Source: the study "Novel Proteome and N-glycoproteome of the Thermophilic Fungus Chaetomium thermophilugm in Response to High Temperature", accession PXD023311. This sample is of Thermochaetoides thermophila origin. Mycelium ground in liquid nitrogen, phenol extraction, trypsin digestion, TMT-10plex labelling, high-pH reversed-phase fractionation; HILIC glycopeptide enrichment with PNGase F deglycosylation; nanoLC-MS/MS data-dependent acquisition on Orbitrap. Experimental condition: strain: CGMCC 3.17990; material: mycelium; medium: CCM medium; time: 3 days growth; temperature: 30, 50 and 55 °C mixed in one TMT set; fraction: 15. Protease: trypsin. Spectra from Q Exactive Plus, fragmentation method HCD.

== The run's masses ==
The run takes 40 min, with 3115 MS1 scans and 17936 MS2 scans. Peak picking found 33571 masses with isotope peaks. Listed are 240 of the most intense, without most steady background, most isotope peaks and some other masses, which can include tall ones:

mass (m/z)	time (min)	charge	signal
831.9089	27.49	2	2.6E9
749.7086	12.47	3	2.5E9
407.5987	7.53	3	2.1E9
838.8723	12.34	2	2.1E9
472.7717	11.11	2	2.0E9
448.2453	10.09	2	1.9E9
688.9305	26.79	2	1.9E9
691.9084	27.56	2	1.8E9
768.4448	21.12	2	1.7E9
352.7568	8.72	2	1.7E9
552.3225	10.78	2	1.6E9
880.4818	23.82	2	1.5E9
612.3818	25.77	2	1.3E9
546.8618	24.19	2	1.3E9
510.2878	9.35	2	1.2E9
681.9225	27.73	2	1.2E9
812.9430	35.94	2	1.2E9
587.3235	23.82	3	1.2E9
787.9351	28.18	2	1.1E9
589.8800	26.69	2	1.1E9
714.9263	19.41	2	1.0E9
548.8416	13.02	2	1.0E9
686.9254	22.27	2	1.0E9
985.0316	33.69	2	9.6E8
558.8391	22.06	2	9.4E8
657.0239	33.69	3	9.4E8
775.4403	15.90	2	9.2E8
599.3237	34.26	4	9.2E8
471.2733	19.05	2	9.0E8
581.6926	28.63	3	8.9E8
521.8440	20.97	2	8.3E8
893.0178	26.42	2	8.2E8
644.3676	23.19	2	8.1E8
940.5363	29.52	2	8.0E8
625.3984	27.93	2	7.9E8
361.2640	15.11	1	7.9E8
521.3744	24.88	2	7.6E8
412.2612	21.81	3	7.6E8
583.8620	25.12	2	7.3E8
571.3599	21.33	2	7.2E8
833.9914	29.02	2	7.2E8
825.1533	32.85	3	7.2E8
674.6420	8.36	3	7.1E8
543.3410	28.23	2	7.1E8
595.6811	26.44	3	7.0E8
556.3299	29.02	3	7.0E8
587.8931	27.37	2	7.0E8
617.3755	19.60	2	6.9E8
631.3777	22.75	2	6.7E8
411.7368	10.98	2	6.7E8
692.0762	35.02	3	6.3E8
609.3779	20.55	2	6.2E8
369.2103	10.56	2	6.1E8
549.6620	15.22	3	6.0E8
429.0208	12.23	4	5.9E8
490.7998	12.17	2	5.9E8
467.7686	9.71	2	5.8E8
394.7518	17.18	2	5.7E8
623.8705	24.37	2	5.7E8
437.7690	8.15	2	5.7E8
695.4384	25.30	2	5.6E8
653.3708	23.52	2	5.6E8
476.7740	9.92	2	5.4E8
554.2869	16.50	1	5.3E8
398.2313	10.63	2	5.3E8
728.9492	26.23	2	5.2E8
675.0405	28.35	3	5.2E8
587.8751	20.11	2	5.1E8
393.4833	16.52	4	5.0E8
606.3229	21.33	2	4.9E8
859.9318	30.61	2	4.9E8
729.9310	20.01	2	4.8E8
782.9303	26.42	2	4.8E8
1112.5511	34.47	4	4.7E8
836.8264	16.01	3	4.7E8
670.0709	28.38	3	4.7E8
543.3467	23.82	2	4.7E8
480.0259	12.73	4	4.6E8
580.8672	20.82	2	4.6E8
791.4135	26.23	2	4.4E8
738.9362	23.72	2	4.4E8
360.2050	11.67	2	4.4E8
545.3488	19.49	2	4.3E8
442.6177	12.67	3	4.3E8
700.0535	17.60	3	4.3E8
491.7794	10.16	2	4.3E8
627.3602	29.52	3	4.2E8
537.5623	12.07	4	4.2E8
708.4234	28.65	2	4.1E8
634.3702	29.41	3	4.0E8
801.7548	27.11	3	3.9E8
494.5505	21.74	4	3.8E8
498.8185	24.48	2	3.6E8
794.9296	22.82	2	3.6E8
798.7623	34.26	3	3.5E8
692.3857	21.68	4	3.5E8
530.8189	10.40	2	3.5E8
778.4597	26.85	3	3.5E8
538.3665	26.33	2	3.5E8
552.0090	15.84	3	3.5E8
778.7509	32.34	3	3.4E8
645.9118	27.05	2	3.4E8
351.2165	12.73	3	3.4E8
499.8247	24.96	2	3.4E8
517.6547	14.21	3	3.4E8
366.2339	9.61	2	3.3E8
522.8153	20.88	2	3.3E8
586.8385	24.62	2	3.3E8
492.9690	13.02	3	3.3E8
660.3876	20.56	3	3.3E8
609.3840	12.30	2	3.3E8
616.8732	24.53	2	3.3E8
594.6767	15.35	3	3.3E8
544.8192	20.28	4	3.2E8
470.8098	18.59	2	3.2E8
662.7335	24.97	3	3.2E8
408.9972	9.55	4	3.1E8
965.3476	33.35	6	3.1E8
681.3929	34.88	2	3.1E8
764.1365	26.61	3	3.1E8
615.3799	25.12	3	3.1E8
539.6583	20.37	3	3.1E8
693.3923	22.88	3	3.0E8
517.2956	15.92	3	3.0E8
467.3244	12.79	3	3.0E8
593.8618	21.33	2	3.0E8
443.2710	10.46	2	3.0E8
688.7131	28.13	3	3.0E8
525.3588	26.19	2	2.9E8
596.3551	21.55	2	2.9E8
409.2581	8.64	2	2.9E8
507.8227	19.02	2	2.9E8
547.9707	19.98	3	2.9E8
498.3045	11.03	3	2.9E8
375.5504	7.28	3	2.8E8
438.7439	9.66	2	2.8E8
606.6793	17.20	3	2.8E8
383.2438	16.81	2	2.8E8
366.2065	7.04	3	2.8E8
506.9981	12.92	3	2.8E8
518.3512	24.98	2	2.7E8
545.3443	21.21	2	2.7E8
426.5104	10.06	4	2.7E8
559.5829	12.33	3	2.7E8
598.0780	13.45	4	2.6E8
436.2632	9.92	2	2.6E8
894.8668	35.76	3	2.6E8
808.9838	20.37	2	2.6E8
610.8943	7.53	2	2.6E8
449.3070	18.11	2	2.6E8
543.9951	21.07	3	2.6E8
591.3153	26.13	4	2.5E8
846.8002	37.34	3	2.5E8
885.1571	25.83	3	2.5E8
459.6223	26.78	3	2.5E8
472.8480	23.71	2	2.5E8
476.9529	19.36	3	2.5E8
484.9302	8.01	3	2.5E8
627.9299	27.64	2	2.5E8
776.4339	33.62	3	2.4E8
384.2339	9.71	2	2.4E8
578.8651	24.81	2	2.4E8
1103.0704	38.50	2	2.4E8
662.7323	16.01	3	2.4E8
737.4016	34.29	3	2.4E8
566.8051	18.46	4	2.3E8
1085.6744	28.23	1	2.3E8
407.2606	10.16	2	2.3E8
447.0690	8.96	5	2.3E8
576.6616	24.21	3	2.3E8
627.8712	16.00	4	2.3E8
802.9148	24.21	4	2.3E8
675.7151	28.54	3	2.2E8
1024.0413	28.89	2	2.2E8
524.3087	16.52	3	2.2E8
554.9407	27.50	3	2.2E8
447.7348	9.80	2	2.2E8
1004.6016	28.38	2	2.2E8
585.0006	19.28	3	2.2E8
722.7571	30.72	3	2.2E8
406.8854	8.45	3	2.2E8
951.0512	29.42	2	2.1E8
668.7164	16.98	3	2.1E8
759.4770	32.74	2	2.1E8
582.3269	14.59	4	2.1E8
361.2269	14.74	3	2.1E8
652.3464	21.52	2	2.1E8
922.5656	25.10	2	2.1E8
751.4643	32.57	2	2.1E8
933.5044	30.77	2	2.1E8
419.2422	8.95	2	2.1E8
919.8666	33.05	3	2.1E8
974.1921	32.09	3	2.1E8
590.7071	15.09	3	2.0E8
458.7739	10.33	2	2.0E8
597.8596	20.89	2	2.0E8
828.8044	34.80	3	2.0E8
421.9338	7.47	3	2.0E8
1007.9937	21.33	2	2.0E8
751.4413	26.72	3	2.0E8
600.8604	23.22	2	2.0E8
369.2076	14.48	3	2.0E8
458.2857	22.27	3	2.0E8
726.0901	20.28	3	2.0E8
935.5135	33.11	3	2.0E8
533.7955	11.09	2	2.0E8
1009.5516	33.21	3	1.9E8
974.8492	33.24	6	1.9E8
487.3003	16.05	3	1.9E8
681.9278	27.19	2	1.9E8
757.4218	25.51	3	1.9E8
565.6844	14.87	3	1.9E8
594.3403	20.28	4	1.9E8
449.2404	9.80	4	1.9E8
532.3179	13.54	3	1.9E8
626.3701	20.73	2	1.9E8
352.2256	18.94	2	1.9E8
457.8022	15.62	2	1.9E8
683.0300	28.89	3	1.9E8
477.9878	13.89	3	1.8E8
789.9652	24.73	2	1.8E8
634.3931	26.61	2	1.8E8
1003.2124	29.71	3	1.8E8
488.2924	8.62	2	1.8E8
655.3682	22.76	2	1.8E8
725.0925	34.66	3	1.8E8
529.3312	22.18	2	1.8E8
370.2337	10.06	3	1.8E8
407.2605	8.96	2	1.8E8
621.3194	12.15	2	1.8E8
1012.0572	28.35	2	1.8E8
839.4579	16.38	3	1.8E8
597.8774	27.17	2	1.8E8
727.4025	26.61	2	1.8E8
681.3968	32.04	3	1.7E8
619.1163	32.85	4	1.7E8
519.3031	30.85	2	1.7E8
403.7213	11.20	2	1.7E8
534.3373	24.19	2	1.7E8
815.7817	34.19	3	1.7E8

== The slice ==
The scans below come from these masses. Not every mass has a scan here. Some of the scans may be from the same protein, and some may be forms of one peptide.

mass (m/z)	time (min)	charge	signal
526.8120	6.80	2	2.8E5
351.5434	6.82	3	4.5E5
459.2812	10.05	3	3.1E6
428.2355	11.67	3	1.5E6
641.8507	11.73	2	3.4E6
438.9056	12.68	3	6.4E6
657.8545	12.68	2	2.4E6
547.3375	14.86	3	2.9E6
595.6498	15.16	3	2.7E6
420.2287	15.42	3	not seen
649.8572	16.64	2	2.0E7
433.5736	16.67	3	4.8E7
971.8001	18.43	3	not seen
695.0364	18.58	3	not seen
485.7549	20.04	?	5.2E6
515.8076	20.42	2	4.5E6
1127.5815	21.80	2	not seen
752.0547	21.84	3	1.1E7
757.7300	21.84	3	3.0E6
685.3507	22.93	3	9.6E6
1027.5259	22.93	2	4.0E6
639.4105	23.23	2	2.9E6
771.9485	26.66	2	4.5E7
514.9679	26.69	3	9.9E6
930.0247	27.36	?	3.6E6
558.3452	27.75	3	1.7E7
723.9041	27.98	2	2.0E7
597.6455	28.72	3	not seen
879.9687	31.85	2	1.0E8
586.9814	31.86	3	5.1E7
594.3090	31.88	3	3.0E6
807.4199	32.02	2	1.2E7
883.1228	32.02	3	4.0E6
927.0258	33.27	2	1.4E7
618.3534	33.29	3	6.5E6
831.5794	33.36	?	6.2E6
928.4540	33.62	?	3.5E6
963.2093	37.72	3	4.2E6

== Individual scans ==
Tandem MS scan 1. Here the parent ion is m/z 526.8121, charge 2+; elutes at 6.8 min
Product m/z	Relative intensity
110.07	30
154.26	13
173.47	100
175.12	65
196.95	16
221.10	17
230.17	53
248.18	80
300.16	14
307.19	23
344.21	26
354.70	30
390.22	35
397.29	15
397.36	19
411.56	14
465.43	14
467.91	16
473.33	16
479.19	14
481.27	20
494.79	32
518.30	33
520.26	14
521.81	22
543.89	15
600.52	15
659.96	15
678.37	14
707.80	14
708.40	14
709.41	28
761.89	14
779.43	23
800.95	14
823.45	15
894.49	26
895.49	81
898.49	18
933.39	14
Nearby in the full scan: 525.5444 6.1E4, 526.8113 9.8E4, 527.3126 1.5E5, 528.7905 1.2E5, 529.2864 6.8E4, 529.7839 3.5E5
Peak assignments: 175.12 is y1, 709.41 is y6, 344.21 is b1, 481.27 is b2, 708.40 is b4, 354.70 is b4++, 779.43 is b5, 390.22 is b5++, 518.30 is parent-NH3++, 110.07 is imm. H, 230.17 is intact tag
Top candidate: [TMT6plex]-NHLNAVR (0.90)
From: Peptidase M20 dimerisation domain-containing protein (CTHT_0031810, G0S4V5, Chaetomium thermophilum)

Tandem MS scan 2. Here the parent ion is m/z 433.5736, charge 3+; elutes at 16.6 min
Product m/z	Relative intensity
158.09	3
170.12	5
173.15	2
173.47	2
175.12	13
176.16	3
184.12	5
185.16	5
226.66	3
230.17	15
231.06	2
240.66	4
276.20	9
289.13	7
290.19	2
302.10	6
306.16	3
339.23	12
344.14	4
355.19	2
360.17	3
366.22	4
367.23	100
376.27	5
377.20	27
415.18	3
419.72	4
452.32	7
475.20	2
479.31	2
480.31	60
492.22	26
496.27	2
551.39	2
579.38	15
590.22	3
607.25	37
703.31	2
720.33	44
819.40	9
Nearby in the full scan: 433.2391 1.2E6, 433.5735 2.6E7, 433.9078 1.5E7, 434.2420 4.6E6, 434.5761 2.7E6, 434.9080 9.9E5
Peak assignments: 175.12 is y1, 306.16 is y2, 377.20 is y3, 492.22 is y4, 607.25 is y5, 720.33 is y6, 819.40 is y7, 367.23 is b1, 184.12 is b1++, 480.31 is b2, 240.66 is b2++, 579.38 is b3, 290.19 is b3++, 158.09 is y1-NH3, 289.13 is y2-NH3, 360.17 is y3-NH3, 475.20 is y4-NH3, 590.22 is y5-NH3, 703.31 is y6-NH3, 339.23 is a1, 452.32 is a2, 551.39 is a3, 231.06 is DD internal, 302.10 is DDA internal, 344.14 is LDD internal, 415.18 is LDDA internal, 230.17 is intact tag
Top candidate: [TMT6plex]-HIVLDDAMR (0.99)
From: Trehalose synthase-like protein (CTHT_0019540, G0S338, Chaetomium thermophilum)

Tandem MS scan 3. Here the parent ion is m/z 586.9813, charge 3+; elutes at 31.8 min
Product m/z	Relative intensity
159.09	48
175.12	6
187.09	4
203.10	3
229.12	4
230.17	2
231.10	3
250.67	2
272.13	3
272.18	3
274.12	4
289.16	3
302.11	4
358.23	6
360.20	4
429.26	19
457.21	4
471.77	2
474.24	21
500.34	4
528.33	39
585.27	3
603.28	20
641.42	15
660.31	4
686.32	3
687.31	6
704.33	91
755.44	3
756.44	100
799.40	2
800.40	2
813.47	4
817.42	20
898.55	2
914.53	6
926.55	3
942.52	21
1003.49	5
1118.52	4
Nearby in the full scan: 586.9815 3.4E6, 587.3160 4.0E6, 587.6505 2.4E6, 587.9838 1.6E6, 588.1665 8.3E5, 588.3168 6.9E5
Peak assignments: 175.12 is y1, 289.16 is y2, 360.20 is y3, 474.24 is y4, 603.28 is y5, 704.33 is y6, 817.42 is y7, 1003.49 is y8, 1118.52 is y9, 358.23 is b1, 429.26 is b2, 528.33 is b3, 641.42 is b4, 756.44 is b5, 942.52 is b6, 272.13 is y2-NH3, 457.21 is y4-NH3, 585.27 is y5-H2O, 686.32 is y6-H2O, 687.31 is y6-NH3, 799.40 is y7-H2O, 500.34 is a3, 914.53 is a6, 203.10 is TE-CO internal, 229.12 is ID internal, 231.10 is TE internal, 274.12 is DW-CO internal, 302.11 is DW internal, 159.09 is imm. W, 230.17 is intact tag
Top candidate: [TMT6plex]-QAVIDWITENANR (0.99)
From: Trehalose synthase-like protein (CTHT_0019540, G0S338, Chaetomium thermophilum)

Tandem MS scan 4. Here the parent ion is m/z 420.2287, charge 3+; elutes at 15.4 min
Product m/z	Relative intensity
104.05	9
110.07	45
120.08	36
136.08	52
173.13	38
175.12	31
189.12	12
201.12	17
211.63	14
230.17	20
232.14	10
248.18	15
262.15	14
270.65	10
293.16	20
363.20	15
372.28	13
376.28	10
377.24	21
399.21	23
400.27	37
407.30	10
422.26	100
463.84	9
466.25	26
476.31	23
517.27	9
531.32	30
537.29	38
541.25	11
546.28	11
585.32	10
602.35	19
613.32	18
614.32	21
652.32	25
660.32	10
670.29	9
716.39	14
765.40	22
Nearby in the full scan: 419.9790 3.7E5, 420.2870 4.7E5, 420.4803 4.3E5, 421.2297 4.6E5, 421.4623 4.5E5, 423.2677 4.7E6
Peak assignments: 175.12 is y1, 541.25 is y4, 670.29 is y5, 377.24 is b1, 476.31 is b2, 110.07 is imm. H, 120.08 is imm. F, 230.17 is intact tag
Top candidate: [TMT6plex]-FVLEGH[Carbamidomethyl]DR (0.55); [TMT6plex]-FVLEGHD[Carbamidomethyl]R (0.15); other (0.30)
From: Coatomer subunit alpha (CTHT_0049000, G0SB59, Chaetomium thermophilum), if the peptide is right

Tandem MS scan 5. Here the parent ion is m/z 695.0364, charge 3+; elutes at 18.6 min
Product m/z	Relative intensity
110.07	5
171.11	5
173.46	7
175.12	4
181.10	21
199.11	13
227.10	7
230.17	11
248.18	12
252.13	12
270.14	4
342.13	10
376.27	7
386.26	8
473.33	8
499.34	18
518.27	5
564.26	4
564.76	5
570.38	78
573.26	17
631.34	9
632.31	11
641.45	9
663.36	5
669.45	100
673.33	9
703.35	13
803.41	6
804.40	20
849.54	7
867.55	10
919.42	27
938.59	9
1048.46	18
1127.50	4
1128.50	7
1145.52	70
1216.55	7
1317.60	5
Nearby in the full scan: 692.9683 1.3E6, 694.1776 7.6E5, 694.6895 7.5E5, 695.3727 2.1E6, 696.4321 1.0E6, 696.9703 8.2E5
Peak assignments: 175.12 is y1, 518.27 is y4, 632.31 is y5, 703.35 is y6, 804.40 is y7, 919.42 is y8, 1048.46 is y9, 1145.52 is y10, 573.26 is y10++, 1216.55 is y11, 1317.60 is y12, 386.26 is b2, 499.34 is b3, 570.38 is b4, 669.45 is b5, 867.55 is b7, 938.59 is b8, 1127.50 is y10-H2O, 1128.50 is y10-NH3, 564.26 is y10-H2O++, 849.54 is b7-H2O, 641.45 is a5, 171.11 is AV internal, 181.10 is PT-H2O internal, 199.11 is PT internal, 227.10 is PE internal, 252.13 is PTA-H2O internal, 270.14 is PTA internal, 342.13 is PED internal, 230.17 is intact tag, 564.76 is y10-H2O++ isotope
Top candidate: [TMT6plex]-GVIAVPTAPEDTANSQQR (0.99)
From: Uncharacterized protein (CTHT_0039300, G0S3Y3, Chaetomium thermophilum)

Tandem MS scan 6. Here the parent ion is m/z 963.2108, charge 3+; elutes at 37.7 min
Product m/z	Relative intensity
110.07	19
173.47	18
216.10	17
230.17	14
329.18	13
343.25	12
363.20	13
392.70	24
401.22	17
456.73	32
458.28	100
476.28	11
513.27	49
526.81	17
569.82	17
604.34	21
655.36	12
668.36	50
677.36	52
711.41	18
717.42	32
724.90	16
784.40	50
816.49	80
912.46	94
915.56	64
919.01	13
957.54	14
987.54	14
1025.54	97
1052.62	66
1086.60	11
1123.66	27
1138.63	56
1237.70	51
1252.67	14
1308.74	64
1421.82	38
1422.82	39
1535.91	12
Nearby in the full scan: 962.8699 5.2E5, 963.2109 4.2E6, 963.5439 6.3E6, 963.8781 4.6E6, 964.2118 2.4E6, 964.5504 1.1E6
Peak assignments: 363.20 is y3, 476.28 is y4, 604.34 is y5, 717.42 is y6, 816.49 is y7, 915.56 is y8, 1052.62 is y9, 526.81 is y9++, 1123.66 is y10, 1237.70 is y11, 1308.74 is y12, 1421.82 is y13, 343.25 is b1, 458.28 is b2, 784.40 is b5, 912.46 is b6, 1025.54 is b7, 1138.63 is b8, 1252.67 is b9, 957.54 is parent-NH3+++, 216.10 is NT internal, 329.18 is INT internal, 110.07 is imm. H, 230.17 is intact tag, 1422.82 is y13 isotope
Top candidate: [TMT6plex]-LDPNDQLINTLLANAHVVLQLSTR (0.99)
From: Trehalose synthase-like protein (CTHT_0019540, G0S338, Chaetomium thermophilum)

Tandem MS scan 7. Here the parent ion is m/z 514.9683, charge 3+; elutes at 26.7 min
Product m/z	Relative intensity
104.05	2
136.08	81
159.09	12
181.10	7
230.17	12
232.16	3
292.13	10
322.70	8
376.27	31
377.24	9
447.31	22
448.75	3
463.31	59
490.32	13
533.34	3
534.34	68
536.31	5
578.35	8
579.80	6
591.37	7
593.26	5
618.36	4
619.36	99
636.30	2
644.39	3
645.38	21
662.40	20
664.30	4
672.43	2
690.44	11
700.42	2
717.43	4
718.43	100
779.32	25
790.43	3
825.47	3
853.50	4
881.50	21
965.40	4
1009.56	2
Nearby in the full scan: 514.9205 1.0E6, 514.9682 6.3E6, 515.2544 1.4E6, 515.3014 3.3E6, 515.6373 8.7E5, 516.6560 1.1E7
Peak assignments: 376.27 is y1, 463.31 is y2, 232.16 is y2++, 534.34 is y3, 662.40 is y4, 825.47 is y5, 377.24 is b1, 490.32 is b2, 619.36 is b3, 718.43 is b4, 881.50 is b5, 1009.56 is b6, 644.39 is y4-H2O, 645.38 is y4-NH3, 322.70 is y4-H2O++, 700.42 is b4-H2O, 591.37 is a3, 690.44 is a4, 853.50 is a5, 292.13 is YQ internal, 136.08 is imm. Y, 230.17 is intact tag
Top candidate: [TMT6plex]-FLEVYQASK[TMT6plex] (0.99)
From: Coatomer subunit alpha (CTHT_0049000, G0SB59, Chaetomium thermophilum)

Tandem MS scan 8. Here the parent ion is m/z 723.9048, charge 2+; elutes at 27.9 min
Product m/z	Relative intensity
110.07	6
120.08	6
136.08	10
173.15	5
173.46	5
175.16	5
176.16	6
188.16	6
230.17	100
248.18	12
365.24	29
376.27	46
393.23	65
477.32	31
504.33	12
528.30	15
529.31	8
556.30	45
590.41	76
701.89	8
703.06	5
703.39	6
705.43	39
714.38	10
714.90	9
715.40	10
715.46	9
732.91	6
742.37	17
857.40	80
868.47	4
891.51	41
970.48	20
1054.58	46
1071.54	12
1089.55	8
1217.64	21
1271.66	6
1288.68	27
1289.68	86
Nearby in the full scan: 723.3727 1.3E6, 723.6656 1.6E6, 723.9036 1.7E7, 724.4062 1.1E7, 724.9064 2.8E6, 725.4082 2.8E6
Peak assignments: 376.27 is y1, 477.32 is y2, 590.41 is y3, 705.43 is y4, 891.51 is y5, 1054.58 is y6, 393.23 is b1, 556.30 is b2, 742.37 is b3, 857.40 is b4, 970.48 is b5, 1071.54 is b6, 365.24 is a1, 528.30 is a2, 714.38 is a3, 714.90 is parent-H2O++, 715.40 is parent-NH3++, 136.08 is imm. Y, 230.17 is intact tag
Top candidate: [TMT6plex]-YYWDLTK[TMT6plex] (0.99)
From: Peptidase M20 dimerisation domain-containing protein (CTHT_0031810, G0S4V5, Chaetomium thermophilum)

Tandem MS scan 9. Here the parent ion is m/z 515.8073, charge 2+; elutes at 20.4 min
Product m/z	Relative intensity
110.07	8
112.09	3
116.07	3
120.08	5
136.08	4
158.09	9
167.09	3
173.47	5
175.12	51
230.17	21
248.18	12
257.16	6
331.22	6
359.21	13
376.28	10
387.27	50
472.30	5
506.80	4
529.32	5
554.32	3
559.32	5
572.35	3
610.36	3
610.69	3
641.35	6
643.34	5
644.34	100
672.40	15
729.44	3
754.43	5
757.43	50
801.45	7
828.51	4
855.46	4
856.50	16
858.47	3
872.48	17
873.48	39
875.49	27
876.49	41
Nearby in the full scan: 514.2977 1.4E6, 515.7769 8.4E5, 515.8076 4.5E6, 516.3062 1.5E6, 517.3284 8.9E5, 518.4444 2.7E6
Peak assignments: 175.12 is y1, 387.27 is y3, 559.32 is y5, 672.40 is y6, 359.21 is b1, 472.30 is b2, 529.32 is b3, 644.34 is b4, 757.43 is b5, 856.50 is b6, 158.09 is y1-NH3, 257.16 is y2-NH3, 331.22 is a1, 729.44 is a5, 828.51 is a6, 506.80 is parent-H2O++, 112.09 is imm. R-NH3, 230.17 is intact tag
Top candidate: [TMT6plex]-ELGDLVR (0.99)
From: dihydroxy-acid dehydratase (CTHT_0072480, G0SFX4, Chaetomium thermophilum)

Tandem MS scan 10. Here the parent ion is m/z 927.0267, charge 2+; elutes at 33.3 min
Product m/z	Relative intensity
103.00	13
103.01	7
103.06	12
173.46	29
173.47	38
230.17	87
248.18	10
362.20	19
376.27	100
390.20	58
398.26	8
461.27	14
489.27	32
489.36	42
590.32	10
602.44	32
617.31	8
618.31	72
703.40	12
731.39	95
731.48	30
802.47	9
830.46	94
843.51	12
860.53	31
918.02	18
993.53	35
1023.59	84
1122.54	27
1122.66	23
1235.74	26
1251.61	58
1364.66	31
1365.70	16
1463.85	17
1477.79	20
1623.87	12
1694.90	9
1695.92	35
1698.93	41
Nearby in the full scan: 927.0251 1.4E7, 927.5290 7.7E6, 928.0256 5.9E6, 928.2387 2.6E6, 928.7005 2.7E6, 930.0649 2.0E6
Peak assignments: 376.27 is y1, 489.36 is y2, 602.44 is y3, 731.48 is y4, 860.53 is y5, 1023.59 is y6, 1122.66 is y7, 1235.74 is y8, 1463.85 is y10, 390.20 is b1, 489.27 is b2, 618.31 is b3, 731.39 is b4, 830.46 is b5, 993.53 is b6, 1251.61 is b8, 1477.79 is b10, 362.20 is a1, 461.27 is a2, 590.32 is a3, 703.40 is a4, 802.47 is a5, 918.02 is parent-H2O++, 230.17 is intact tag
Top candidate: [TMT6plex]-C[Carbamidomethyl]VELVYEELIK[TMT6plex] (0.99)
From: dynamin GTPase (CTHT_0059440, G0SER5, Chaetomium thermophilum)

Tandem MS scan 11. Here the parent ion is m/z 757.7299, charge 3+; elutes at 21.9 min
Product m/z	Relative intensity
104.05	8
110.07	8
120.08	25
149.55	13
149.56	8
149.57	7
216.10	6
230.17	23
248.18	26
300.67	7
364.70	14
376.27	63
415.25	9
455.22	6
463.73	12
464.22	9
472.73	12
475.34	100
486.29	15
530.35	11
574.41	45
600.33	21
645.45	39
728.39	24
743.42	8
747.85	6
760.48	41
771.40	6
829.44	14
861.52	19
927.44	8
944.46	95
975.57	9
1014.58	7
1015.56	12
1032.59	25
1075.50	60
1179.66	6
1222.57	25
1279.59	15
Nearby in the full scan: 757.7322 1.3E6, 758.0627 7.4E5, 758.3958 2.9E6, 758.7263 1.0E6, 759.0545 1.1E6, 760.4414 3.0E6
Peak assignments: 376.27 is y1, 475.34 is y2, 574.41 is y3, 645.45 is y4, 760.48 is y5, 861.52 is y6, 975.57 is y7, 1032.59 is y8, 1179.66 is y9, 415.25 is b2, 486.29 is b3, 600.33 is b4, 728.39 is b5, 829.44 is b6, 944.46 is b7, 1014.58 is y8-H2O, 1015.56 is y8-NH3, 927.44 is b7-NH3, 216.10 is NT internal, 104.05 is imm. M, 120.08 is imm. F, 230.17 is intact tag
Top candidate: [TMT6plex]-ANANQTDM[Oxidation]FGNTDAVVK[TMT6plex] with an M+1 precursor (0.90)
From: Coatomer subunit alpha (CTHT_0049000, G0SB59, Chaetomium thermophilum)

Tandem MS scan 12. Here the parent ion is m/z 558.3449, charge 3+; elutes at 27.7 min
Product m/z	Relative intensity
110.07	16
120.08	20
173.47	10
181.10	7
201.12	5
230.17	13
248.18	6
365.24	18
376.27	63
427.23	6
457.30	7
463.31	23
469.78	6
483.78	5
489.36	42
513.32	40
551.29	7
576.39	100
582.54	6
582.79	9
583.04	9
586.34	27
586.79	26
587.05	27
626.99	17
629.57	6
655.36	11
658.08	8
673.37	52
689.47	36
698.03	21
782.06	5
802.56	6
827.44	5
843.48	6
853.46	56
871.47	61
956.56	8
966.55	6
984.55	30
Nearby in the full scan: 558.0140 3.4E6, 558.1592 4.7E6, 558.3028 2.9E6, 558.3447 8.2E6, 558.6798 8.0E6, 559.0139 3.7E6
Peak assignments: 376.27 is y1, 489.36 is y2, 576.39 is y3, 689.47 is y4, 802.56 is y5, 457.30 is b2, 586.34 is b3, 673.37 is b4, 871.47 is b6, 984.55 is b7, 655.36 is b4-H2O, 853.46 is b6-H2O, 966.55 is b7-H2O, 843.48 is a6, 956.56 is a7, 201.12 is LS internal, 230.17 is intact tag
Top candidate: [TMT6plex]-NIESPTLLSLK[TMT6plex] (0.99)
From: Coatomer subunit alpha (CTHT_0049000, G0SB59, Chaetomium thermophilum)

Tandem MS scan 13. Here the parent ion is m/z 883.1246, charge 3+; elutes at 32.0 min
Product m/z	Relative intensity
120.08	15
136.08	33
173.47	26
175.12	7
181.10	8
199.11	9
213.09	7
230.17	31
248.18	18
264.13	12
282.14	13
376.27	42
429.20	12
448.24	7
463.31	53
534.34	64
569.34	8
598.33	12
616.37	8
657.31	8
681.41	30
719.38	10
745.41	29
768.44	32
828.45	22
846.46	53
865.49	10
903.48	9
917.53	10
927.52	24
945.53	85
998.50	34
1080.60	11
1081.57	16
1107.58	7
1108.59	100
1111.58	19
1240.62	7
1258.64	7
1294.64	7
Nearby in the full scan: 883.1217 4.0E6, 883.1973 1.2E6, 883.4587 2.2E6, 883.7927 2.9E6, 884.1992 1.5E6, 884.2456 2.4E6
Peak assignments: 376.27 is y1, 463.31 is y2, 534.34 is y3, 681.41 is y4, 768.44 is y5, 998.50 is y7, 1111.58 is y8, 1240.62 is y9, 616.37 is b3, 745.41 is b4, 846.46 is b5, 945.53 is b6, 1108.59 is b7, 828.45 is b5-H2O, 927.52 is b6-H2O, 917.53 is a6, 1080.60 is a7, 181.10 is PT-H2O internal, 199.11 is PT internal, 429.20 is PTTE internal, 657.31 is PTTELD internal, 120.08 is imm. F, 136.08 is imm. Y, 230.17 is intact tag
Top candidate: [TMT6plex]-IC[Carbamidomethyl]LETVYPTTELDDSFASK[TMT6plex] (0.99)
From: RING-CH-type domain-containing protein (CTHT_0013900, G0S1K2, Chaetomium thermophilum)

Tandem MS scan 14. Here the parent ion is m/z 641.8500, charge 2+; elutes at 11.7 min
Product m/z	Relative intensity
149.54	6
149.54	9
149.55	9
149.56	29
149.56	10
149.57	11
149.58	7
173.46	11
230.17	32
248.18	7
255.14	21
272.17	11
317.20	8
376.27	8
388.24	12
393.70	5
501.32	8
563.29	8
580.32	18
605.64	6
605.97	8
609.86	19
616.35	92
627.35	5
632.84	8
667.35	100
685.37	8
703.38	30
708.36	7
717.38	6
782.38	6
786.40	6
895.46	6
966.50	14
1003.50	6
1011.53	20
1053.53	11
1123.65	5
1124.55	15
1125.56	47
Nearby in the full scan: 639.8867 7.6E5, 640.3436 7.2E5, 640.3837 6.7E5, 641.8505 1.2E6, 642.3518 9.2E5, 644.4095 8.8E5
Peak assignments: 272.17 is y2, 580.32 is y5, 667.35 is y6, 782.38 is y7, 895.46 is y8, 966.50 is y9, 317.20 is b1, 388.24 is b2, 501.32 is b3, 616.35 is b4, 703.38 is b5, 1011.53 is b8, 255.14 is y2-NH3, 563.29 is y5-NH3, 685.37 is b5-H2O, 632.84 is parent-H2O++, 230.17 is intact tag
Top candidate: [TMT6plex]-SALDSPPNPR (0.99)
From: Zinc finger domain-containing protein (CTHT_0030290, G0S3Q9, Chaetomium thermophilum)

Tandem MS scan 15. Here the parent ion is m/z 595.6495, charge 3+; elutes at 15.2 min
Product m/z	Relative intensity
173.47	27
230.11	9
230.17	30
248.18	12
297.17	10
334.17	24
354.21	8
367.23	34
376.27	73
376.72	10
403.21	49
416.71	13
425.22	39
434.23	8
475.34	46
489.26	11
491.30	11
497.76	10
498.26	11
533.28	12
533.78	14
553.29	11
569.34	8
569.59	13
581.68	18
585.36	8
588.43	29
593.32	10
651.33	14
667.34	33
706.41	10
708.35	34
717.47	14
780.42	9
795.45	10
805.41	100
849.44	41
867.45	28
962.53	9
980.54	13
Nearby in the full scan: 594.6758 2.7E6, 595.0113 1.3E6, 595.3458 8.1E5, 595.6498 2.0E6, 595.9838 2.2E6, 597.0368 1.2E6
Peak assignments: 376.27 is y1, 491.30 is y2, 651.33 is y3, 708.35 is y4, 805.41 is y5, 403.21 is y5++, 367.23 is b1, 553.29 is b3, 667.34 is b4, 334.17 is b4++, 780.42 is b5, 867.45 is b6, 434.23 is b6++, 980.54 is b7, 849.44 is b6-H2O, 425.22 is b6-H2O++, 962.53 is b7-H2O, 230.17 is intact tag
Top candidate: [TMT6plex]-HDANISIPGC[Carbamidomethyl]DK[TMT6plex] (0.99)
From: dihydroxy-acid dehydratase (CTHT_0072480, G0SFX4, Chaetomium thermophilum)
Likely interfering peptide: [TMT6plex]-HPELSSNAELVK[TMT6plex], charge 3, m/z 594.68; its peaks: 475.34 is y2, 588.43 is y3, 593.32 is b3, 706.41 is b4, 717.47 is y4

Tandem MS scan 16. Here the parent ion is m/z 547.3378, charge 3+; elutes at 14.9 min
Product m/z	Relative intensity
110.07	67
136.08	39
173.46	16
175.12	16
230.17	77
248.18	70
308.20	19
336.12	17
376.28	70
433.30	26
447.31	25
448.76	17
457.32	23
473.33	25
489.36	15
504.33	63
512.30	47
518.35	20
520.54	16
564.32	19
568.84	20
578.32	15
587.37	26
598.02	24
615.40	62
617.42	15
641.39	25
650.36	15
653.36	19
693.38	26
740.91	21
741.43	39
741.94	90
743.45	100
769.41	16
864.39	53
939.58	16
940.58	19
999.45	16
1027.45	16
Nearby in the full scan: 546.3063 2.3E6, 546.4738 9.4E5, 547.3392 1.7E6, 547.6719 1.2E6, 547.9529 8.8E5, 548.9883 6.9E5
Peak assignments: 376.28 is y1, 433.30 is y2, 504.33 is y3, 617.42 is y4, 512.30 is b5++, 568.84 is b6++, 136.08 is imm. Y, 230.17 is intact tag
Top candidate: [TMT6plex]-K[TMT6plex]GYSELAGK[TMT6plex] (0.99)
From: dihydroxy-acid dehydratase (CTHT_0072480, G0SFX4, Chaetomium thermophilum)
Likely interfering peptide: [TMT6plex]-VC[Carbamidomethyl]ASC[Carbamidomethyl]GYPAAK[TMT6plex], charge 3, m/z 547.95; its peaks: 447.31 is y2, 518.35 is y3, 615.40 is y4, 864.39 is b6, 1027.45 is b7

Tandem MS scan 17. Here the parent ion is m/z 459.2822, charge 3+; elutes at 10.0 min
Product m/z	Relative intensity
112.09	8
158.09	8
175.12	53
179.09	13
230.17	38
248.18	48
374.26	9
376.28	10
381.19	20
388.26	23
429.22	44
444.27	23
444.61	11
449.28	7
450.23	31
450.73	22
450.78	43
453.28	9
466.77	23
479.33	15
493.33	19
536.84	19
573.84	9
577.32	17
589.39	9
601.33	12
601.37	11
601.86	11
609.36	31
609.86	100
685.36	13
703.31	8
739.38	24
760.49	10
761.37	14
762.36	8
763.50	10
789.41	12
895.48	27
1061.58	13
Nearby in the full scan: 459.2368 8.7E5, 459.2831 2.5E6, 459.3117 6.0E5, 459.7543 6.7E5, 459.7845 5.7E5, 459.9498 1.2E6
Peak assignments: 175.12 is y1, 601.33 is y5, 789.41 is y7, 388.26 is b3++, 493.33 is b5++, 536.84 is b6++, 601.37 is b7++, 158.09 is y1-NH3, 453.28 is parent-H2O+++, 112.09 is imm. R-NH3, 230.17 is intact tag, 601.86 is b7++ isotope
Top candidate: [TMT6plex]-K[TMT6plex]TSPLSER (0.99)
From: RING-CH-type domain-containing protein (CTHT_0013900, G0S1K2, Chaetomium thermophilum)

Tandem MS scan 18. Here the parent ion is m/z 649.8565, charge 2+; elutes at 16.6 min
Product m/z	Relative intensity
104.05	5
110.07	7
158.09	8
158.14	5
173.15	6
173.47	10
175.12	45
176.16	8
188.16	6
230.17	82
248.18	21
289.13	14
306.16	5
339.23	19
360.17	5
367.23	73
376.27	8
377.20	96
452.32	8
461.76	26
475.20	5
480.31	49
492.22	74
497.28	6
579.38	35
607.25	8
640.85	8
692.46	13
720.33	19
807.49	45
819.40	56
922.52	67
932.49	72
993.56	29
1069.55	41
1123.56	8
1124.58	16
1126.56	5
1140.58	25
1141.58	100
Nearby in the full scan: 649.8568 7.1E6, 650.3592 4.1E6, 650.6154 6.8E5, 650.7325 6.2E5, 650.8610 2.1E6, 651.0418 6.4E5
Same neutral mass as scan 2, in a different charge state and at about the same time. The peaks in common include scan 2's b3, y1, y2, y3, y4, y5, y6 and y7.
Peak assignments: 175.12 is y1, 306.16 is y2, 377.20 is y3, 492.22 is y4, 607.25 is y5, 720.33 is y6, 819.40 is y7, 932.49 is y8, 367.23 is b1, 480.31 is b2, 579.38 is b3, 692.46 is b4, 807.49 is b5, 922.52 is b6, 461.76 is b6++, 993.56 is b7, 497.28 is b7++, 158.09 is y1-NH3, 289.13 is y2-NH3, 360.17 is y3-NH3, 475.20 is y4-NH3, 339.23 is a1, 452.32 is a2, 640.85 is parent-H2O++, 104.05 is imm. M, 110.07 is imm. H, 230.17 is intact tag
Top candidate: [TMT6plex]-HIVLDDAMR (0.99)
From: Trehalose synthase-like protein (CTHT_0019540, G0S338, Chaetomium thermophilum)

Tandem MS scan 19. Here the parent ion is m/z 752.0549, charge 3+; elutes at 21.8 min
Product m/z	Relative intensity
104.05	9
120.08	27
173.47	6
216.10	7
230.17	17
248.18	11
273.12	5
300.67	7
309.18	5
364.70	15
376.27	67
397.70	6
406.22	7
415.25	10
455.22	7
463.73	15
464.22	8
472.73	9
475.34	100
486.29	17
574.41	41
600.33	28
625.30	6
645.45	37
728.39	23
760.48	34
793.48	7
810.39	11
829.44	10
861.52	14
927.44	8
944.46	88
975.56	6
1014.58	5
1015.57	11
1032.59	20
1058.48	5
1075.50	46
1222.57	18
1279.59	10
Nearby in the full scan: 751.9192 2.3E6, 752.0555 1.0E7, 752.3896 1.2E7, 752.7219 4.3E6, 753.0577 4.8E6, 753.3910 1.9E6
Peak assignments: 376.27 is y1, 475.34 is y2, 574.41 is y3, 645.45 is y4, 760.48 is y5, 861.52 is y6, 975.56 is y7, 1032.59 is y8, 415.25 is b2, 486.29 is b3, 600.33 is b4, 728.39 is b5, 829.44 is b6, 944.46 is b7, 1075.50 is b8, 1222.57 is b9, 1279.59 is b10, 1014.58 is y8-H2O, 1015.57 is y8-NH3, 927.44 is b7-NH3, 1058.48 is b8-NH3, 216.10 is NT internal, 273.12 is GNT internal, 104.05 is imm. M, 120.08 is imm. F, 230.17 is intact tag
Top candidate: [TMT6plex]-ANANQTDMFGNTDAVVK[TMT6plex] (0.99)
From: Coatomer subunit alpha (CTHT_0049000, G0SB59, Chaetomium thermophilum)

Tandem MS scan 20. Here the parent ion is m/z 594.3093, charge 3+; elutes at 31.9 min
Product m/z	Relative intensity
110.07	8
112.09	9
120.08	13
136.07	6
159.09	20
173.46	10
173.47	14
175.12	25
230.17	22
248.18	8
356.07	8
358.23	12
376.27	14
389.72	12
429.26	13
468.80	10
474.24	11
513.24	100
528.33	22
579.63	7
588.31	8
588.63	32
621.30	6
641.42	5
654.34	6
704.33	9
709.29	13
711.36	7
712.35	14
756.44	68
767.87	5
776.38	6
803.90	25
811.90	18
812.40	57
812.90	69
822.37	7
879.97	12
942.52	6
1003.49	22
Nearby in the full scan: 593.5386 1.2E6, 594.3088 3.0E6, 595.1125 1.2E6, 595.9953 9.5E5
Peak assignments: nothing assigned
Top candidate: unidentified

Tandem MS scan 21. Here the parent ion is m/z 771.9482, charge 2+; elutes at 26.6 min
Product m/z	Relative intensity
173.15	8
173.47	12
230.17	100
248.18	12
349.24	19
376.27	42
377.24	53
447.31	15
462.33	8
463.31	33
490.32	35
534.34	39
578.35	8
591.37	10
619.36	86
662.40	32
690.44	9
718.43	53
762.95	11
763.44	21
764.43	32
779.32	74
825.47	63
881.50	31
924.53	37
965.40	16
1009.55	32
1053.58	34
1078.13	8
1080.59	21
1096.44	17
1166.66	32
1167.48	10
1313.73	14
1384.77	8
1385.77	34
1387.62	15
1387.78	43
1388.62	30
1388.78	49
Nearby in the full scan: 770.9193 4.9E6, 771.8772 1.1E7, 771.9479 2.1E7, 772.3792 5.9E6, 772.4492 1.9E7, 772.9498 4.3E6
Same neutral mass as scan 7, in a different charge state and at about the same time. Recurring here: scan 7's b4, b5, b6, y1, y2, y3, y4 and y5.
Peak assignments: 376.27 is y1, 463.31 is y2, 534.34 is y3, 662.40 is y4, 825.47 is y5, 924.53 is y6, 1053.58 is y7, 1166.66 is y8, 377.24 is b1, 490.32 is b2, 619.36 is b3, 718.43 is b4, 881.50 is b5, 1009.55 is b6, 1080.59 is b7, 349.24 is a1, 462.33 is a2, 591.37 is a3, 690.44 is a4, 762.95 is parent-H2O++, 763.44 is parent-NH3++, 230.17 is intact tag
Top candidate: [TMT6plex]-FLEVYQASK[TMT6plex] (0.99)
From: Coatomer subunit alpha (CTHT_0049000, G0SB59, Chaetomium thermophilum)

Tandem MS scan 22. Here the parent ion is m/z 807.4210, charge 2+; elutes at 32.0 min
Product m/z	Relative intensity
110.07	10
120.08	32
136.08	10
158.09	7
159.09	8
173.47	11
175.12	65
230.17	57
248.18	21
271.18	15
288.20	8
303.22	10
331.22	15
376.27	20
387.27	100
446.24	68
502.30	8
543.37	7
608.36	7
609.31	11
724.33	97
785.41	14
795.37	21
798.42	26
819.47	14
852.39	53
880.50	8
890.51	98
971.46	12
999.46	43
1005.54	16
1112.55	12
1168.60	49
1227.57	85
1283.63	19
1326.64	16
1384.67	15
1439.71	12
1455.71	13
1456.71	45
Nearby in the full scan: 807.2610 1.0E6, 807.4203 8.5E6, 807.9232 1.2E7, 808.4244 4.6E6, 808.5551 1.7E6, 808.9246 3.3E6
Peak assignments: 175.12 is y1, 288.20 is y2, 387.27 is y3, 502.30 is y4, 819.47 is y7, 890.51 is y8, 1005.54 is y9, 1168.60 is y10, 1283.63 is y11, 331.22 is b1, 446.24 is b2, 609.31 is b3, 724.33 is b4, 795.37 is b5, 852.39 is b6, 999.46 is b7, 1112.55 is b8, 1227.57 is b9, 1326.64 is b10, 158.09 is y1-NH3, 271.18 is y2-NH3, 303.22 is a1, 971.46 is a7, 798.42 is parent-H2O++, 120.08 is imm. F, 136.08 is imm. Y, 230.17 is intact tag
Top candidate: [TMT6plex]-TDYDAGFLDVLR (0.99)
From: Glucosamine 6-phosphate N-acetyltransferase (CTHT_0011460, G0S0W3, Chaetomium thermophilum)

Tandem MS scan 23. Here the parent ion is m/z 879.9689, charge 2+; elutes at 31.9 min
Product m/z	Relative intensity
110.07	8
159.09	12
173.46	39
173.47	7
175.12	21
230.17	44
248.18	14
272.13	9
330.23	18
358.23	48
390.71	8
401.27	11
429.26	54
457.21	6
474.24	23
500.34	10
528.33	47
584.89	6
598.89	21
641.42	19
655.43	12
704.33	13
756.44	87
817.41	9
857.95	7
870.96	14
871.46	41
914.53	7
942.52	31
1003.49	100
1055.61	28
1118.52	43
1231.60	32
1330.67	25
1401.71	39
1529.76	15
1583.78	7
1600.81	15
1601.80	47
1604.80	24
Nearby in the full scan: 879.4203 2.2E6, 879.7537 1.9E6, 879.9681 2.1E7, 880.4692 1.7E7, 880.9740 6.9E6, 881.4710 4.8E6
Same neutral mass as scan 3, in a different charge state and at about the same time. Recurring here: scan 3's b5, b6, y1, y4, y6, y7, y8 and y9.
Peak assignments: 175.12 is y1, 474.24 is y4, 704.33 is y6, 817.41 is y7, 1003.49 is y8, 1118.52 is y9, 1231.60 is y10, 1330.67 is y11, 1401.71 is y12, 358.23 is b1, 429.26 is b2, 528.33 is b3, 641.42 is b4, 756.44 is b5, 942.52 is b6, 1055.61 is b7, 272.13 is y2-NH3, 457.21 is y4-NH3, 330.23 is a1, 401.27 is a2, 500.34 is a3, 914.53 is a6, 870.96 is parent-H2O++, 871.46 is parent-NH3++, 159.09 is imm. W, 230.17 is intact tag
Top candidate: [TMT6plex]-QAVIDWITENANR (0.99)
From: Trehalose synthase-like protein (CTHT_0019540, G0S338, Chaetomium thermophilum)

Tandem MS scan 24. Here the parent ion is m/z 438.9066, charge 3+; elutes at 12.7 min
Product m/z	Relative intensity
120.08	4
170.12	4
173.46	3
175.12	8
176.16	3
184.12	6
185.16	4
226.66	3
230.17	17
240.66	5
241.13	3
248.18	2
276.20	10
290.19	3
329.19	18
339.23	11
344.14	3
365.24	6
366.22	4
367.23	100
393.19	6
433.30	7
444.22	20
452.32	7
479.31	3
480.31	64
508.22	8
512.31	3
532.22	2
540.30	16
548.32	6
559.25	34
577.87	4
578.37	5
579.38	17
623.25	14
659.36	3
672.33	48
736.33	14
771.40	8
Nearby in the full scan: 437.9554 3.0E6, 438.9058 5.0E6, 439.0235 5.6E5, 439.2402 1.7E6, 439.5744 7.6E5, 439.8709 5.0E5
Compared with scan 2, the neutral mass is about 16.00 Da heavier. Recurring here: scan 2's b1, b1++, b2, b2++, b3, b3++ and y1. Shifted by that mass: scan 2's y3 to 393.19, y4 to 508.22, y5 to 623.25, y6 to 736.33.
Peak assignments: 175.12 is y1, 393.19 is y3, 508.22 is y4, 623.25 is y5, 736.33 is y6, 367.23 is b1, 184.12 is b1++, 480.31 is b2, 240.66 is b2++, 579.38 is b3, 290.19 is b3++, 329.19 is y3-CH4SO, 444.22 is y4-CH4SO, 559.25 is y5-CH4SO, 672.33 is y6-CH4SO, 771.40 is y7-CH4SO, 339.23 is a1, 452.32 is a2, 344.14 is LDD internal, 230.17 is intact tag
Top candidate: [TMT6plex]-HIVLDDAM[Oxidation]R (0.99)
From: Trehalose synthase-like protein (CTHT_0019540, G0S338, Chaetomium thermophilum)

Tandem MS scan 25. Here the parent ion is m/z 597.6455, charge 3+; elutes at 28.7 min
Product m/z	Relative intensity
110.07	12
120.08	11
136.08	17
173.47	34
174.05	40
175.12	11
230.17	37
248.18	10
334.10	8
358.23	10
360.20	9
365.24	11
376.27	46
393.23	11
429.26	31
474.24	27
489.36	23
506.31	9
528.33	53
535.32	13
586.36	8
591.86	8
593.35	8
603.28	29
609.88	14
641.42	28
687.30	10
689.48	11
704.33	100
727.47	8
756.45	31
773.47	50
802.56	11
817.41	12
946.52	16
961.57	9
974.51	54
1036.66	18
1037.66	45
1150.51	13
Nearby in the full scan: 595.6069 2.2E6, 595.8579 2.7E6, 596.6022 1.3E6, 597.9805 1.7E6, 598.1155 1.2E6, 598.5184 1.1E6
Against scan 23, the neutral mass is about 31.99 Da heavier. Recurring here: that scan's b2, b3, b4, b5, y1, y4, y6 and y7. Shifted by that mass: that scan's b6 to 974.51, y9 to 1150.51.
Peak assignments: 175.12 is y1, 360.20 is y3, 474.24 is y4, 603.28 is y5, 704.33 is y6, 817.41 is y7, 1150.51 is y9, 358.23 is b1, 429.26 is b2, 528.33 is b3, 641.42 is b4, 756.45 is b5, 974.51 is b6, 687.30 is y6-NH3, 946.52 is a6, 334.10 is DW[Dioxidation] internal, 230.17 is intact tag
Top candidate: [TMT6plex]-QAVIDW[Dioxidation]ITENANR (0.90)
From: Trehalose synthase-like protein (CTHT_0019540, G0S338, Chaetomium thermophilum)

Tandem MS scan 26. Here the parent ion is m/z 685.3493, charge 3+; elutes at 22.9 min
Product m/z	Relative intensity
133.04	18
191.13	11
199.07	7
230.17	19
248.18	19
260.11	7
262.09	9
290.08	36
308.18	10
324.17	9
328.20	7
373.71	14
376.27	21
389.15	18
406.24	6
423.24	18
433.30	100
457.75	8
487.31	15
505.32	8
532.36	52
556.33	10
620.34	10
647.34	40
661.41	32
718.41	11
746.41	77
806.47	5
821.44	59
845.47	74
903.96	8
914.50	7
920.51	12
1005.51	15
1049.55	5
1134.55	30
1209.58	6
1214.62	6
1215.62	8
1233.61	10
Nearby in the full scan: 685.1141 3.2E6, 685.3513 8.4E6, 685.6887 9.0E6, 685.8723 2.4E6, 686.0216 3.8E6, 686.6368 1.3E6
Peak assignments: 376.27 is y1, 433.30 is y2, 532.36 is y3, 661.41 is y4, 821.44 is y5, 920.51 is y6, 1049.55 is y7, 1209.58 is y8, 487.31 is b3, 647.34 is b4, 746.41 is b5, 845.47 is b6, 1005.51 is b7, 1134.55 is b8, 1233.61 is b9, 718.41 is a5, 260.11 is VC[Carbamidomethyl] internal, 262.09 is C[Carbamidomethyl]E-CO internal, 290.08 is C[Carbamidomethyl]E internal, 389.15 is VC[Carbamidomethyl]E internal, 133.04 is imm. C(cam), 230.17 is intact tag
Top candidate: [TMT6plex]-GTVC[Carbamidomethyl]VVC[Carbamidomethyl]EVC[Carbamidomethyl]EVGK[TMT6plex] (0.90)
From: Coatomer subunit alpha (CTHT_0049000, G0SB59, Chaetomium thermophilum)

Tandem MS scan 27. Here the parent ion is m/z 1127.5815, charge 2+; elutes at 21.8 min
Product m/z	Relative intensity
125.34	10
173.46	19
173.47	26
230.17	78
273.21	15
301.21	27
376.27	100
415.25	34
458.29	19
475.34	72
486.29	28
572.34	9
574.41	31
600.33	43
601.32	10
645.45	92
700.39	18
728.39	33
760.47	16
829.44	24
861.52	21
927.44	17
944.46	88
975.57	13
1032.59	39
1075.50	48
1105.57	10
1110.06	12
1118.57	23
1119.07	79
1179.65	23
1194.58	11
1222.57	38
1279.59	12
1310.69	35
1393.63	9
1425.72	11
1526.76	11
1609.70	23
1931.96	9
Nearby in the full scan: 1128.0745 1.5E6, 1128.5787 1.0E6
The same neutral mass as scan 19, at another charge and at about the same time. The peaks in common include that scan's y1, y2, y3, y4, y5, y6, y7 and y8.
Peak assignments: 376.27 is y1, 475.34 is y2, 574.41 is y3, 645.45 is y4, 760.47 is y5, 861.52 is y6, 975.57 is y7, 1032.59 is y8, 1179.65 is y9, 1310.69 is y10, 1425.72 is y11, 1526.76 is y12, 301.21 is b1, 415.25 is b2, 486.29 is b3, 600.33 is b4, 728.39 is b5, 829.44 is b6, 944.46 is b7, 1075.50 is b8, 1222.57 is b9, 1279.59 is b10, 1393.63 is b11, 1609.70 is b13, 927.44 is b7-NH3, 273.21 is a1, 458.29 is a3, 572.34 is a4, 700.39 is a5, 1194.58 is a9, 1118.57 is parent-H2O++, 1119.07 is parent-NH3++, 230.17 is intact tag
Top candidate: [TMT6plex]-ANANQTDMFGNTDAVVK[TMT6plex] (0.99)
From: Coatomer subunit alpha (CTHT_0049000, G0SB59, Chaetomium thermophilum)

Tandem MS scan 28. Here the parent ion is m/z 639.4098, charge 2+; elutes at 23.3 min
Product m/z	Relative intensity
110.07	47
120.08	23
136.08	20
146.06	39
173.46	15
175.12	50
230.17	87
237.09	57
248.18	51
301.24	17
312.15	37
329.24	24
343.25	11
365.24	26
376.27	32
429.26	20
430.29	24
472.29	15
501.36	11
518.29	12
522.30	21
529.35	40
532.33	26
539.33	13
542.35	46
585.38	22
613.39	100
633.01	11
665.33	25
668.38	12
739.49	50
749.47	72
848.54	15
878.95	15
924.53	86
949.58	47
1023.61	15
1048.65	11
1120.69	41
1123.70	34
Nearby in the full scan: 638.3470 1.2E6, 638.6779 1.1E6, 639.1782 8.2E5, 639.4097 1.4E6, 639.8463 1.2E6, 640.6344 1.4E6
Peak assignments: 175.12 is y1, 539.33 is y5, 749.47 is y7, 848.54 is y8, 949.58 is y9, 329.24 is b1, 430.29 is b2, 529.35 is b3, 739.49 is b5, 522.30 is y5-NH3, 301.24 is a1, 501.36 is a3, 230.17 is intact tag
Top candidate: [TMT6plex]-VTVPLPPAVR (0.90)
From: Complex subunit mu-like protein (CTHT_0045100, G0S9A2, Chaetomium thermophilum)

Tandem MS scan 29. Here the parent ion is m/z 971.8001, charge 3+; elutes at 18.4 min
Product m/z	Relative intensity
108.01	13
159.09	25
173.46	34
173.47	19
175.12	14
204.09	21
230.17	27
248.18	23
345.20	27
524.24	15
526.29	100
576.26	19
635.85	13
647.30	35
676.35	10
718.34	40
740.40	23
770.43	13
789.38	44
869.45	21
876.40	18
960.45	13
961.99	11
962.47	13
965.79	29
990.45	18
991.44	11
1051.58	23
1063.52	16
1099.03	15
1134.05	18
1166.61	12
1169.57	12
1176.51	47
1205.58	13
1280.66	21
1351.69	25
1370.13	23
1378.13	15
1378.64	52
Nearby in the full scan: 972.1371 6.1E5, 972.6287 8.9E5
Peak assignments: nothing assigned
Top candidate: unidentified

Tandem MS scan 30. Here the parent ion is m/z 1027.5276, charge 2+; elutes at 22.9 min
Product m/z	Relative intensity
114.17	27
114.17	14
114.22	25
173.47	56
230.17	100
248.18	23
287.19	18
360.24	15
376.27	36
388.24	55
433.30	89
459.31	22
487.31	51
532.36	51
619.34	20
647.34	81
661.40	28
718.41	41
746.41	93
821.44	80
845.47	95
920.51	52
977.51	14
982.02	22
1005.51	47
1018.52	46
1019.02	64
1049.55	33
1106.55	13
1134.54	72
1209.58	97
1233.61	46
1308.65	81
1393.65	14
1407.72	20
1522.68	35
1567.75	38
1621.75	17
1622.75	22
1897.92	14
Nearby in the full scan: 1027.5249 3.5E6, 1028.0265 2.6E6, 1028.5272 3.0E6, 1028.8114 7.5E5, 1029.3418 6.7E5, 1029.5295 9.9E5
Same neutral mass as scan 26, in a different charge state and at about the same time. The peaks in common include scan 26's y1, y2, y3, y4, y5, y6, y7 and y8.
Peak assignments: 376.27 is y1, 433.30 is y2, 532.36 is y3, 661.40 is y4, 821.44 is y5, 920.51 is y6, 1049.55 is y7, 1209.58 is y8, 1308.65 is y9, 1407.72 is y10, 1567.75 is y11, 287.19 is b1, 388.24 is b2, 487.31 is b3, 647.34 is b4, 746.41 is b5, 845.47 is b6, 1005.51 is b7, 1134.54 is b8, 1233.61 is b9, 1393.65 is b10, 1522.68 is b11, 1621.75 is b12, 360.24 is a2, 459.31 is a3, 619.34 is a4, 718.41 is a5, 977.51 is a7, 1106.55 is a8, 1018.52 is parent-H2O++, 1019.02 is parent-NH3++, 230.17 is intact tag, 1622.75 is b12 isotope
Top candidate: [TMT6plex]-GTVC[Carbamidomethyl]VVC[Carbamidomethyl]EVC[Carbamidomethyl]EVGK[TMT6plex] (0.99)
From: Coatomer subunit alpha (CTHT_0049000, G0SB59, Chaetomium thermophilum)

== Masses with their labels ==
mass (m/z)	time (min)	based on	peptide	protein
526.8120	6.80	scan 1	[TMT6plex]-NHLNAVR	Peptidase M20 dimerisation domain-containing protein (G0S4V5)
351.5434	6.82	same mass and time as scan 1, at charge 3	[TMT6plex]-NHLNAVR	Peptidase M20 dimerisation domain-containing protein (G0S4V5)
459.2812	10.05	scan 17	[TMT6plex]-K[TMT6plex]TSPLSER	RING-CH-type domain-containing protein (G0S1K2)
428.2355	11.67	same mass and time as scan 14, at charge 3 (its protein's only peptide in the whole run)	[TMT6plex]-SALDSPPNPR	Zinc finger domain-containing protein (G0S3Q9) (rests on one peptide)
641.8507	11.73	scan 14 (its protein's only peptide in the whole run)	[TMT6plex]-SALDSPPNPR	Zinc finger domain-containing protein (G0S3Q9) (rests on one peptide)
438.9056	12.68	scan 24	[TMT6plex]-HIVLDDAM[Oxidation]R	Trehalose synthase-like protein (G0S338)
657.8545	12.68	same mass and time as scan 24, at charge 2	[TMT6plex]-HIVLDDAM[Oxidation]R	Trehalose synthase-like protein (G0S338)
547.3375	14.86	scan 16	[TMT6plex]-K[TMT6plex]GYSELAGK[TMT6plex]	dihydroxy-acid dehydratase (G0SFX4)
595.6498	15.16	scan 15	[TMT6plex]-HDANISIPGC[Carbamidomethyl]DK[TMT6plex]	dihydroxy-acid dehydratase (G0SFX4)
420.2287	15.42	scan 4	[TMT6plex]-FVLEGH[Carbamidomethyl]DR (uncertain)	Coatomer subunit alpha (G0SB59), if the peptide is right
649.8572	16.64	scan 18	[TMT6plex]-HIVLDDAMR	Trehalose synthase-like protein (G0S338)
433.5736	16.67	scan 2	[TMT6plex]-HIVLDDAMR	Trehalose synthase-like protein (G0S338)
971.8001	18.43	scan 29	unassigned	-
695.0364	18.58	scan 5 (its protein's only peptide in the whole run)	[TMT6plex]-GVIAVPTAPEDTANSQQR	Uncharacterized protein (G0S3Y3) (rests on one peptide)
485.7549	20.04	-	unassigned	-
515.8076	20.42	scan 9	[TMT6plex]-ELGDLVR	dihydroxy-acid dehydratase (G0SFX4)
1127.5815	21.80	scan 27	[TMT6plex]-ANANQTDMFGNTDAVVK[TMT6plex]	Coatomer subunit alpha (G0SB59)
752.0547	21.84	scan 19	[TMT6plex]-ANANQTDMFGNTDAVVK[TMT6plex]	Coatomer subunit alpha (G0SB59)
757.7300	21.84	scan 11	[TMT6plex]-ANANQTDM[Oxidation]FGNTDAVVK[TMT6plex] with an M+1 precursor	Coatomer subunit alpha (G0SB59)
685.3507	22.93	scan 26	[TMT6plex]-GTVC[Carbamidomethyl]VVC[Carbamidomethyl]EVC[Carbamidomethyl]EVGK[TMT6plex]	Coatomer subunit alpha (G0SB59)
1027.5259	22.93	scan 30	[TMT6plex]-GTVC[Carbamidomethyl]VVC[Carbamidomethyl]EVC[Carbamidomethyl]EVGK[TMT6plex]	Coatomer subunit alpha (G0SB59)
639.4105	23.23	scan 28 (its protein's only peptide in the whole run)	[TMT6plex]-VTVPLPPAVR	Complex subunit mu-like protein (G0S9A2) (rests on one peptide)
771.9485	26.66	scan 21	[TMT6plex]-FLEVYQASK[TMT6plex]	Coatomer subunit alpha (G0SB59)
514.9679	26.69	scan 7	[TMT6plex]-FLEVYQASK[TMT6plex]	Coatomer subunit alpha (G0SB59)
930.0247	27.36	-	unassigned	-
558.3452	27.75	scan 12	[TMT6plex]-NIESPTLLSLK[TMT6plex]	Coatomer subunit alpha (G0SB59)
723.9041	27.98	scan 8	[TMT6plex]-YYWDLTK[TMT6plex]	Peptidase M20 dimerisation domain-containing protein (G0S4V5)
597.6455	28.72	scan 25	[TMT6plex]-QAVIDW[Dioxidation]ITENANR	Trehalose synthase-like protein (G0S338)
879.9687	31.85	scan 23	[TMT6plex]-QAVIDWITENANR	Trehalose synthase-like protein (G0S338)
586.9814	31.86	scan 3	[TMT6plex]-QAVIDWITENANR	Trehalose synthase-like protein (G0S338)
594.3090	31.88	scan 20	unassigned	-
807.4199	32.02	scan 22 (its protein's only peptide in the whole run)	[TMT6plex]-TDYDAGFLDVLR	Glucosamine 6-phosphate N-acetyltransferase (G0S0W3) (rests on one peptide)
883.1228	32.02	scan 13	[TMT6plex]-IC[Carbamidomethyl]LETVYPTTELDDSFASK[TMT6plex]	RING-CH-type domain-containing protein (G0S1K2)
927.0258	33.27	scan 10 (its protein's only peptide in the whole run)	[TMT6plex]-C[Carbamidomethyl]VELVYEELIK[TMT6plex]	dynamin GTPase (G0SER5) (rests on one peptide)
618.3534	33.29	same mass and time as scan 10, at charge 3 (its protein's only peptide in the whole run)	[TMT6plex]-C[Carbamidomethyl]VELVYEELIK[TMT6plex]	dynamin GTPase (G0SER5) (rests on one peptide)
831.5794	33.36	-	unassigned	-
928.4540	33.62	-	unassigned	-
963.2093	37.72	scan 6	[TMT6plex]-LDPNDQLINTLLANAHVVLQLSTR	Trehalose synthase-like protein (G0S338)

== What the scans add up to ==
- Scans 1 and 8: 2 peptides of Peptidase M20 dimerisation domain-containing protein (CTHT_0031810, G0S4V5, Chaetomium thermophilum). These scans cover residues 532-538 and 569-575 of its 589 residues.
- Scans 2, 3, 6, 18, 23, 24 and 25: 3 peptides of Trehalose synthase-like protein (CTHT_0019540, G0S338, Chaetomium thermophilum). These scans cover residues 389-397, 611-623 and 847-870 of its 1039 residues.
- Scans 7, 11, 12, 19, 21, 26, 27 and 30: 4 peptides of Coatomer subunit alpha (CTHT_0049000, G0SB59, Chaetomium thermophilum). These scans cover residues 187-203, 355-365, 945-953 and 1190-1203 of its 1212 residues. Scan 4 may belong here too.
- Scans 9, 15 and 16: 3 peptides of dihydroxy-acid dehydratase (CTHT_0072480, G0SFX4, Chaetomium thermophilum). These scans cover residues 197-203, 255-266 and 292-300 of its 735 residues.
- Scans 13 and 17: 2 peptides of RING-CH-type domain-containing protein (CTHT_0013900, G0S1K2, Chaetomium thermophilum). These scans cover residues 102-120 and 163-170 of its 392 residues.